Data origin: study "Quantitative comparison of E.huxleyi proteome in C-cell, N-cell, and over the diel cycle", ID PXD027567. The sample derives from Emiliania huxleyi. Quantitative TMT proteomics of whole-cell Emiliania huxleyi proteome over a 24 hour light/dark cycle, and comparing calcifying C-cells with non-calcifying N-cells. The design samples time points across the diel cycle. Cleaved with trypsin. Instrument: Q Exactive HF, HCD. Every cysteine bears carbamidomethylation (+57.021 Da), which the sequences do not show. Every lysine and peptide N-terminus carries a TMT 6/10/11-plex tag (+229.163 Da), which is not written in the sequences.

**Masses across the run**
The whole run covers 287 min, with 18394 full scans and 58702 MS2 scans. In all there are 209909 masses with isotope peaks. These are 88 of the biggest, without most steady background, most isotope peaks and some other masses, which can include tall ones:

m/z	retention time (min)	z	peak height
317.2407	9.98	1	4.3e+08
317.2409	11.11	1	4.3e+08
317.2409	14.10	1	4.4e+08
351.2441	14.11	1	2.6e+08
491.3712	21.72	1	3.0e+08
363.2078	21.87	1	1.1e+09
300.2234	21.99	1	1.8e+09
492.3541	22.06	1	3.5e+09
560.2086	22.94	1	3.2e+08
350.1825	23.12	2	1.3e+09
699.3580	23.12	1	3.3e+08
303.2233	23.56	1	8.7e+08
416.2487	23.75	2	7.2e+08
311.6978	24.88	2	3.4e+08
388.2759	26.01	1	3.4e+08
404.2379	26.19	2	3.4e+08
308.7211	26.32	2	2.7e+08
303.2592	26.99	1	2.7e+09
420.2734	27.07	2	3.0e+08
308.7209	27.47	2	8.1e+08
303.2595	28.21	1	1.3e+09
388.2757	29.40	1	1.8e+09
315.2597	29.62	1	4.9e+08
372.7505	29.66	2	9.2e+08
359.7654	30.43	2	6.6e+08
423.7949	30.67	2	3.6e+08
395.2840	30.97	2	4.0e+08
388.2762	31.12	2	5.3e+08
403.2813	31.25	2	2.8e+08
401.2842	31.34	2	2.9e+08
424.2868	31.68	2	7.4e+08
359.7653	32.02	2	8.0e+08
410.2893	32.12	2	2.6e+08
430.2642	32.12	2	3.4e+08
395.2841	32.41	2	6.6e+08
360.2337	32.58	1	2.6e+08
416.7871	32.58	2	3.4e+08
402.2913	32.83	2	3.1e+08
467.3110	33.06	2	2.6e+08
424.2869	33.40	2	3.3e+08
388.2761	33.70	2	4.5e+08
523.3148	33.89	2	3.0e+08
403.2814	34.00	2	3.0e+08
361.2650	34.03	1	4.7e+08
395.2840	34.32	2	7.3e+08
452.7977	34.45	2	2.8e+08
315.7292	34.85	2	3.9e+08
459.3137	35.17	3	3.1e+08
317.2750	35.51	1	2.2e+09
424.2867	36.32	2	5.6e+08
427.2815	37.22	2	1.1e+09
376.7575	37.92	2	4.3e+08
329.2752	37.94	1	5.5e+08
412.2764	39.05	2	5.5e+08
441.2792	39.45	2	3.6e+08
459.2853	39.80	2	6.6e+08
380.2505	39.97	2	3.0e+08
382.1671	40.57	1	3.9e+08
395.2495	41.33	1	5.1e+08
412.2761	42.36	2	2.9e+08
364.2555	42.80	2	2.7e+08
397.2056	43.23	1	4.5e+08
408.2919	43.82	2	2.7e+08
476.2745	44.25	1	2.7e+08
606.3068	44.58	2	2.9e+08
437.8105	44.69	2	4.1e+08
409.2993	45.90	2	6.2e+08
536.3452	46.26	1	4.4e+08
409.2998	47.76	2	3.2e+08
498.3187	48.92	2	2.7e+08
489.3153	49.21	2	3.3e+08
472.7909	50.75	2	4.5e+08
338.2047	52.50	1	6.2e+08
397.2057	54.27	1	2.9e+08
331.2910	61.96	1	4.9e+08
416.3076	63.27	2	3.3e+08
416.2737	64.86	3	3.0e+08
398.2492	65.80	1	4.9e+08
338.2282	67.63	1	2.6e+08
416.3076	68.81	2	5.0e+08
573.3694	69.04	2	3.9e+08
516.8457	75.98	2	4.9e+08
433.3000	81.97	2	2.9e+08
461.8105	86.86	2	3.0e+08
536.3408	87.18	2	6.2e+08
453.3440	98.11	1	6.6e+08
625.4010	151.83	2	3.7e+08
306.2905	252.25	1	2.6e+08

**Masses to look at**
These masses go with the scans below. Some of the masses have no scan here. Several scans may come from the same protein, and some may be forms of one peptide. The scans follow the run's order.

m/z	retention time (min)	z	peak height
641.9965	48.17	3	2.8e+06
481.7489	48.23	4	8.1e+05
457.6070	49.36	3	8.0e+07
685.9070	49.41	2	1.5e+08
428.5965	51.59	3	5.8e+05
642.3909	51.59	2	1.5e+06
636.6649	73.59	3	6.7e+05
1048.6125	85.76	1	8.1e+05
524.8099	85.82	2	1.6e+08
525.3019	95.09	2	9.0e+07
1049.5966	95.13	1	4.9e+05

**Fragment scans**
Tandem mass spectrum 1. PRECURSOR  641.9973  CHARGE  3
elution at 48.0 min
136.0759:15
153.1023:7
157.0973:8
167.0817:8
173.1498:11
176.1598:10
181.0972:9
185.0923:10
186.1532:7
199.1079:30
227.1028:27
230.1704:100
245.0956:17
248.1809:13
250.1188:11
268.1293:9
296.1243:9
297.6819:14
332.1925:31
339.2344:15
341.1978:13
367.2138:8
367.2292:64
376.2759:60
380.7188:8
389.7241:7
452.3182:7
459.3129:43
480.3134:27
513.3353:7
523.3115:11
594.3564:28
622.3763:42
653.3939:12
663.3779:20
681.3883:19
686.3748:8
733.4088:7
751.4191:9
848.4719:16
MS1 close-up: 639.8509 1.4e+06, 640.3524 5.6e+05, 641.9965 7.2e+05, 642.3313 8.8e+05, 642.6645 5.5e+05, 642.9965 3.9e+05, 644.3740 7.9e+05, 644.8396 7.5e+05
Peak assignments: 376.2759 (y1) | 523.3115 (y2) | 686.3748 (y3) | 367.2292 (b1) | 480.3134 (b2) | 594.3564 (b3) | 297.6819 (b3^2+) | 681.3883 (b4) | 341.1978 (b4^2+) | 389.7241 (b5^2+) | 459.3129 (y2-64) | 622.3763 (y3-64) | 751.4191 (y4-64) | 848.4719 (y5-64) | 663.3779 (b4-18) | 332.1925 (b4-18^2+) | 380.7188 (b5-18^2+) | 339.2344 (a1) | 452.3182 (a2) | 653.3939 (a4) | 157.0973 (int(SP-28)) | 167.0817 (int(SP-18)) | 185.0923 (int(SP)) | 199.1079 (int(PE-28)) | 227.1028 (int(PE)) | 245.0956 (int(PM(+15.99))) | 136.0759 (immonium Y) | 230.1704 (tag ion)
Best candidate: HINSPM(+15.99)SPEYM(+15.99)K (0.99)

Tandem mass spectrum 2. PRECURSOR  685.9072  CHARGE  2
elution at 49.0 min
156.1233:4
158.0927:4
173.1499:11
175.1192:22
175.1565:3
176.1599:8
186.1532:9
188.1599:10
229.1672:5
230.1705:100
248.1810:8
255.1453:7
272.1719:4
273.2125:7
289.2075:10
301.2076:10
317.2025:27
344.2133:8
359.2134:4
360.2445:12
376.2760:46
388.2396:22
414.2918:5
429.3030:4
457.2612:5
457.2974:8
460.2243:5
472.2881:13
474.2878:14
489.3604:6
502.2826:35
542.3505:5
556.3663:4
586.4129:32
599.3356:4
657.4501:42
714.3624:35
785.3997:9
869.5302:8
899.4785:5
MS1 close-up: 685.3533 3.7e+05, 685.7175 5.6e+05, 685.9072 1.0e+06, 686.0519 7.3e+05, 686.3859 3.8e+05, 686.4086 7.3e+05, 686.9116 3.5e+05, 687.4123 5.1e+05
Peak assignments: 376.2760 (y1) | 489.3604 (y2) | 586.4129 (y3) | 657.4501 (y4) | 869.5302 (y6) | 317.2025 (b1) | 388.2396 (b2) | 502.2826 (b3) | 599.3356 (b4) | 714.3624 (b5) | 785.3997 (b6) | 289.2075 (a1) | 360.2445 (a2) | 474.2878 (a3) | 230.1705 (tag ion)
Best candidate: SANPDAPIK (0.99)

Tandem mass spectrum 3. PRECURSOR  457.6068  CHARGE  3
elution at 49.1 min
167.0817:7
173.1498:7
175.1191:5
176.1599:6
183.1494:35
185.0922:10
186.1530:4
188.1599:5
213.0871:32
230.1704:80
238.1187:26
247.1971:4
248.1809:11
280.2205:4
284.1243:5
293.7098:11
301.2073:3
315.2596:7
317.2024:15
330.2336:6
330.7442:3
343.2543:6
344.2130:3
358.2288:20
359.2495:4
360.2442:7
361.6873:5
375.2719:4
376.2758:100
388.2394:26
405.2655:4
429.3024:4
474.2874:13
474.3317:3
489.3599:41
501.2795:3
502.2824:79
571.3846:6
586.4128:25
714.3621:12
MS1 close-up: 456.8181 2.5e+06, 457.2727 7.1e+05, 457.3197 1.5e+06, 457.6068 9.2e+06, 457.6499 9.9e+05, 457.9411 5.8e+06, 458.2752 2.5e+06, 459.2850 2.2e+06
The same neutral mass as scan 2, in a different charge state and at about the same time. Recurring here: that scan's b1, b2, b3, b5, y1, y2 and y3.
Peak assignments: 376.2758 (y1) | 489.3599 (y2) | 586.4128 (y3) | 293.7098 (y3^2+) | 317.2024 (b1) | 388.2394 (b2) | 502.2824 (b3) | 714.3621 (b5) | 359.2495 (y1-17) | 360.2442 (a2) | 474.2874 (a3) | 185.0922 (int(PD-28)) | 213.0871 (int(PD)) | 284.1243 (int(PDA)) | 230.1704 (tag ion)
Best candidate: SANPDAPIK (0.99)

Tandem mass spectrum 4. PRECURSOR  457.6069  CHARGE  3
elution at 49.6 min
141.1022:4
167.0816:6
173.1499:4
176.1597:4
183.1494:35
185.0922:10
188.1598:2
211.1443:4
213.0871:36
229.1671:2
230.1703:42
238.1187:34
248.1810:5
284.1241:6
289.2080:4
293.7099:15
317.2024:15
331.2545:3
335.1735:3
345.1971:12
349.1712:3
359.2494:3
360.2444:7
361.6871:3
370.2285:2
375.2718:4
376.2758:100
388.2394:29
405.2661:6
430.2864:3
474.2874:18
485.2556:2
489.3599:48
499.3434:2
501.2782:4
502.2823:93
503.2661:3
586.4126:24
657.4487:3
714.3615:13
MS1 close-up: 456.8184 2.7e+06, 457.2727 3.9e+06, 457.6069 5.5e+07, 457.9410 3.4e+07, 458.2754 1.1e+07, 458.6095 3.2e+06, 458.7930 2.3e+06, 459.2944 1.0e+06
Same precursor as scan 3. The peaks in common include that scan's b1, b2, b3, b5, y1, y2, y3 and y3^2+.
Peak assignments: 376.2758 (y1) | 489.3599 (y2) | 586.4126 (y3) | 293.7099 (y3^2+) | 657.4487 (y4) | 317.2024 (b1) | 388.2394 (b2) | 502.2823 (b3) | 714.3615 (b5) | 359.2494 (y1-17) | 370.2285 (b2-18) | 485.2556 (b3-17) | 289.2080 (a1) | 360.2444 (a2) | 474.2874 (a3) | 183.1494 (int(PI-28)) | 185.0922 (int(PD-28)) | 211.1443 (int(PI)) | 213.0871 (int(PD)) | 284.1241 (int(PDA)) | 230.1703 (tag ion)
Best candidate: SANPDAPIK (0.99)

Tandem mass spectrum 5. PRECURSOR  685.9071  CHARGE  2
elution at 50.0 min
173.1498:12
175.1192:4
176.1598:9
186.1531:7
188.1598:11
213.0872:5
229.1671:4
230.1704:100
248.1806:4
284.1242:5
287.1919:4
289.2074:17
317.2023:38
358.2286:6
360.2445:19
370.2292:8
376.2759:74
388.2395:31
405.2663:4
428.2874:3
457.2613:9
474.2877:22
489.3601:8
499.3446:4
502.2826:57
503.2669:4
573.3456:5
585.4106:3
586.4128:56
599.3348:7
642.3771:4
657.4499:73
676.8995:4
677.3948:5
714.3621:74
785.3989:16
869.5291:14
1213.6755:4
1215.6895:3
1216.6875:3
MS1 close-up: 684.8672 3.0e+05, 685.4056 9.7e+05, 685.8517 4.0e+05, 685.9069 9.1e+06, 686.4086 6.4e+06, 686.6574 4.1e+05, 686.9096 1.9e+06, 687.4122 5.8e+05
Same precursor as scan 2. The peaks in common include scan 2's b4, b5, b6, y1, y2, y3, y4 and y6.
Peak assignments: 376.2759 (y1) | 489.3601 (y2) | 586.4128 (y3) | 657.4499 (y4) | 869.5291 (y6) | 317.2023 (b1) | 388.2395 (b2) | 502.2826 (b3) | 599.3348 (b4) | 714.3621 (b5) | 785.3989 (b6) | 370.2292 (b2-18) | 289.2074 (a1) | 360.2445 (a2) | 474.2877 (a3) | 676.8995 (parent-18^2+) | 677.3948 (parent-17^2+) | 213.0872 (int(PD)) | 284.1242 (int(PDA)) | 230.1704 (tag ion)
Best candidate: SANPDAPIK (0.99)

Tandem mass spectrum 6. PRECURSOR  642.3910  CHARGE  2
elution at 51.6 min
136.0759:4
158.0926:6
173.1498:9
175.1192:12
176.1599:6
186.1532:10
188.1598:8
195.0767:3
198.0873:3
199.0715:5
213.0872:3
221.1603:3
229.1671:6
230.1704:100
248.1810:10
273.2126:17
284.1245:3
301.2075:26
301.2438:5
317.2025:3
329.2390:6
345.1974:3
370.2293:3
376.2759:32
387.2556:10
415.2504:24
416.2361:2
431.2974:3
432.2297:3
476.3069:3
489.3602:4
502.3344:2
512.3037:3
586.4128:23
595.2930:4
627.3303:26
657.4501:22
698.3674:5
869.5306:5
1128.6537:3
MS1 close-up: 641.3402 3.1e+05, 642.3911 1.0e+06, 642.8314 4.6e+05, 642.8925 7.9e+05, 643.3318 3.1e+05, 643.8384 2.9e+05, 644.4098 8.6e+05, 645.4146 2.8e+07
Relative to scan 3, the neutral mass is about 87.03 Da lighter. Recurring here: scan 3's y1, y2 and y3. Shifted by that mass: that scan's b2 to 301.2075 (b1 here), b3 to 415.2504 (b2 here), b5 to 627.3303 (b4 here).
Peak assignments: 376.2759 (y1) | 489.3602 (y2) | 586.4128 (y3) | 657.4501 (y4) | 869.5306 (y6) | 301.2075 (b1) | 415.2504 (b2) | 512.3037 (b3) | 627.3303 (b4) | 698.3674 (b5) | 273.2126 (a1) | 387.2556 (a2) | 213.0872 (int(PD)) | 284.1245 (int(PDA)) | 230.1704 (tag ion)
Best candidate: ANPDAPIK (0.99)

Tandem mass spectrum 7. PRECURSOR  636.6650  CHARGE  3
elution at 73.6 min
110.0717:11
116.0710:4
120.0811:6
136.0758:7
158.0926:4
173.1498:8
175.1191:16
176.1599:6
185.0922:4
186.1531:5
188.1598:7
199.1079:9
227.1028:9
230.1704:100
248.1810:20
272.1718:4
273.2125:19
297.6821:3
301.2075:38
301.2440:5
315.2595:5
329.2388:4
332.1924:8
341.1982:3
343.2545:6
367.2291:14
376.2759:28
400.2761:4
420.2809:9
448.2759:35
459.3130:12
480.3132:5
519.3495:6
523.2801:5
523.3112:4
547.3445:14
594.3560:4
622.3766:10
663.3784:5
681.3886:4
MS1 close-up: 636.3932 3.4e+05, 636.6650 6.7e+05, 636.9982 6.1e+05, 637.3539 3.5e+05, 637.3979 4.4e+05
Compared with scan 1, the neutral mass is about 16.00 Da lighter. The peaks in common include scan 1's b1, b2, b3, b3^2+, b4, b4^2+, y1 and y2.
Peak assignments: 376.2759 (y1) | 523.3112 (y2) | 367.2291 (b1) | 480.3132 (b2) | 594.3560 (b3) | 297.6821 (b3^2+) | 681.3886 (b4) | 341.1982 (b4^2+) | 459.3130 (y2-64) | 622.3766 (y3-64) | 663.3784 (b4-18) | 332.1924 (b4-18^2+) | 110.0717 (immonium H) | 136.0758 (immonium Y) | 230.1704 (tag ion)
Best candidate: HINSPMSPEYM(+15.99)K (0.85) / HINSPM(+15.99)SPEYMK (0.15)
These differ only in where the modification sits.

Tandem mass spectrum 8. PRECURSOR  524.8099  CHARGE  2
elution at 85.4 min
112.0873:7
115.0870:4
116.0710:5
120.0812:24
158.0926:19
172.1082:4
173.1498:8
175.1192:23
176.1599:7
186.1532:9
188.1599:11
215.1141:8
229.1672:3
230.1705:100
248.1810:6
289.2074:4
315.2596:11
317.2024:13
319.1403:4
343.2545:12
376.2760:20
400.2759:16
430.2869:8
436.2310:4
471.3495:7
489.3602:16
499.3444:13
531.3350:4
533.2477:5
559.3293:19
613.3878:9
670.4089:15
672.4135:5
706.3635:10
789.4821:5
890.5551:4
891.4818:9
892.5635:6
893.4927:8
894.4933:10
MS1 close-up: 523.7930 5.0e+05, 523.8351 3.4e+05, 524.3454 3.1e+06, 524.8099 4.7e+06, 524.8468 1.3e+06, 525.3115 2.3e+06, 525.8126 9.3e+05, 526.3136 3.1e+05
Peak assignments: 175.1192 (y1) | 436.2310 (y4) | 706.3635 (y7) | 343.2545 (b1) | 400.2759 (b2) | 499.3444 (b3) | 613.3878 (b4) | 670.4089 (b5) | 158.0926 (y1-17) | 215.1141 (y2-17) | 533.2477 (y5-17) | 315.2596 (a1) | 471.3495 (a3) | 319.1403 (int(NGF)) | 112.0873 (immonium R-17) | 120.0812 (immonium F) | 230.1705 (tag ion)
Best candidate: LGVNGFGR (0.99)

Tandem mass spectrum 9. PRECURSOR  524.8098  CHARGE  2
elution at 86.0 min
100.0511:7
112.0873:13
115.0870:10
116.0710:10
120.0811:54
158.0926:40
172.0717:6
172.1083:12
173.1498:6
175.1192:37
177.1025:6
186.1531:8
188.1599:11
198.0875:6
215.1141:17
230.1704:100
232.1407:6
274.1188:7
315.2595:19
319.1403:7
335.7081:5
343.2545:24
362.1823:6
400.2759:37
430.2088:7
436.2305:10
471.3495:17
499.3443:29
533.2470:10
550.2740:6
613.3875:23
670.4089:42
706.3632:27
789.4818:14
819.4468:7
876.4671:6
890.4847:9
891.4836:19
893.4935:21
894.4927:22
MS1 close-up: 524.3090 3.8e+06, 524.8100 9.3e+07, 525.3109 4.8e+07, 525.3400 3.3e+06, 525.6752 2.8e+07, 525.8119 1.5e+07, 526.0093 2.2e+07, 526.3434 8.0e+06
The same precursor as scan 8. Shared peaks include scan 8's b1, b2, b3, b4, b5, y1, y4 and y7.
Peak assignments: 175.1192 (y1) | 232.1407 (y2) | 436.2305 (y4) | 550.2740 (y5) | 706.3632 (y7) | 343.2545 (b1) | 400.2759 (b2) | 499.3443 (b3) | 613.3875 (b4) | 670.4089 (b5) | 158.0926 (y1-17) | 215.1141 (y2-17) | 362.1823 (y3-17) | 533.2470 (y5-17) | 315.2595 (a1) | 471.3495 (a3) | 172.0717 (int(NG)) | 319.1403 (int(NGF)) | 112.0873 (immonium R-17) | 120.0811 (immonium F) | 230.1704 (tag ion)
Best candidate: LGVNGFGR (0.99)

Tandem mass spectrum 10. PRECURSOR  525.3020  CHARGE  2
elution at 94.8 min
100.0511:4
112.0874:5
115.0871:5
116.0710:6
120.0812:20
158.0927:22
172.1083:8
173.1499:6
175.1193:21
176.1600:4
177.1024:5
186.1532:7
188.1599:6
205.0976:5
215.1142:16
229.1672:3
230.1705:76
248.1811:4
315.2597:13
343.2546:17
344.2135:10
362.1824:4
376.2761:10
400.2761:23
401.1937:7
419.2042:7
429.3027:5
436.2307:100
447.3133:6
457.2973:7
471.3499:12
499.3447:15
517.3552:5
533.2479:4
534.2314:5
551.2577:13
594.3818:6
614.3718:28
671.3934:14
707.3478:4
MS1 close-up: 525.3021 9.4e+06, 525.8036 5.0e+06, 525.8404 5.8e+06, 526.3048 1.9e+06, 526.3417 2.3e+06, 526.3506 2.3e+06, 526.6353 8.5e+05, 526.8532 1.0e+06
Against scan 8, the neutral mass is about 0.98 Da heavier. The peaks in common include scan 8's b1, b2, b3, y1 and y4. Shifted by that mass: scan 8's b4 to 614.3718, b5 to 671.3934, y7 to 707.3478.
Peak assignments: 175.1193 (y1) | 436.2307 (y4) | 551.2577 (y5) | 707.3478 (y7) | 343.2546 (b1) | 400.2761 (b2) | 499.3447 (b3) | 614.3718 (b4) | 671.3934 (b5) | 158.0927 (y1-17) | 215.1142 (y2-17) | 362.1824 (y3-17) | 419.2042 (y4-17) | 534.2314 (y5-17) | 315.2597 (a1) | 471.3499 (a3) | 177.1024 (int(GF-28)) | 205.0976 (int(GF)) | 112.0874 (immonium R-17) | 120.0812 (immonium F) | 230.1705 (tag ion)
Best candidate: LGVN(+0.98)GFGR (0.99)

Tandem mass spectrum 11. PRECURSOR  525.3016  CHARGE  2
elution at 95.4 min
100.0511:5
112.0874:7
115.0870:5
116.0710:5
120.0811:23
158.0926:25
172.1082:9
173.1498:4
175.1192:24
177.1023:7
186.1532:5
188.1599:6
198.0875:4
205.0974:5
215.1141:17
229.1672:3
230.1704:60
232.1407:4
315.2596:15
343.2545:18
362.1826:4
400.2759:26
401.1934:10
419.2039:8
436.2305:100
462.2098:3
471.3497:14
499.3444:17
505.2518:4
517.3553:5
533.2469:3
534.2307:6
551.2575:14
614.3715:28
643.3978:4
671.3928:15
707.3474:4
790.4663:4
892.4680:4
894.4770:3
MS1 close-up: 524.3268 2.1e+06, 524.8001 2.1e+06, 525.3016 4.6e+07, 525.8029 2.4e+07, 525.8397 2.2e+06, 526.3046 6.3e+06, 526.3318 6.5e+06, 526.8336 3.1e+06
Same precursor as scan 10. Recurring here: scan 10's b2, b3, b4, b5, y1, y4, y5 and y7.
Peak assignments: 175.1192 (y1) | 232.1407 (y2) | 436.2305 (y4) | 551.2575 (y5) | 707.3474 (y7) | 343.2545 (b1) | 400.2759 (b2) | 499.3444 (b3) | 614.3715 (b4) | 671.3928 (b5) | 158.0926 (y1-17) | 215.1141 (y2-17) | 362.1826 (y3-17) | 419.2039 (y4-17) | 534.2307 (y5-17) | 315.2596 (a1) | 471.3497 (a3) | 643.3978 (a5) | 177.1023 (int(GF-28)) | 205.0974 (int(GF)) | 112.0874 (immonium R-17) | 120.0811 (immonium F) | 230.1704 (tag ion)
Best candidate: LGVN(+0.98)GFGR (0.99)

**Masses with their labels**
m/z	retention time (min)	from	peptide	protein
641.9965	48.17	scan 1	HINSPM(+15.99)SPEYM(+15.99)K	Glyceraldehyde 3-phosphate dehydrogenase NAD(P) binding domain-containing protein (R1F431)
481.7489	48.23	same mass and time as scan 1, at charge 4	HINSPM(+15.99)SPEYM(+15.99)K	Glyceraldehyde 3-phosphate dehydrogenase NAD(P) binding domain-containing protein (R1F431)
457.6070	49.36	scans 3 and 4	SANPDAPIK	Glyceraldehyde 3-phosphate dehydrogenase NAD(P) binding domain-containing protein (R1F431)
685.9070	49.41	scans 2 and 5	SANPDAPIK	Glyceraldehyde 3-phosphate dehydrogenase NAD(P) binding domain-containing protein (R1F431)
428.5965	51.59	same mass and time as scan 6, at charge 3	ANPDAPIK	Glyceraldehyde 3-phosphate dehydrogenase NAD(P) binding domain-containing protein (R1F431)
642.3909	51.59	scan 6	ANPDAPIK	Glyceraldehyde 3-phosphate dehydrogenase NAD(P) binding domain-containing protein (R1F431)
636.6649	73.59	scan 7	HINSPMSPEYM(+15.99)K (site uncertain)	Glyceraldehyde 3-phosphate dehydrogenase NAD(P) binding domain-containing protein (R1F431)
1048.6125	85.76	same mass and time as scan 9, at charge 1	LGVNGFGR	Glyceraldehyde 3-phosphate dehydrogenase NAD(P) binding domain-containing protein (R1F431)
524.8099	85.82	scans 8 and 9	LGVNGFGR	Glyceraldehyde 3-phosphate dehydrogenase NAD(P) binding domain-containing protein (R1F431)
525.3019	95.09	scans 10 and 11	LGVN(+0.98)GFGR	Glyceraldehyde 3-phosphate dehydrogenase NAD(P) binding domain-containing protein (R1F431)
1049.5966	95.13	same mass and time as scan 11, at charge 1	LGVN(+0.98)GFGR	Glyceraldehyde 3-phosphate dehydrogenase NAD(P) binding domain-containing protein (R1F431)

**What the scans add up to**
- Scans 1, 2, 3, 4, 5, 6, 7, 8, 9, 10 and 11: 4 peptides of Glyceraldehyde 3-phosphate dehydrogenase NAD(P) binding domain-containing protein (EMIHUDRAFT_421124, R1F431). These scans cover residues 19-35 and 54-65 of its 339 residues.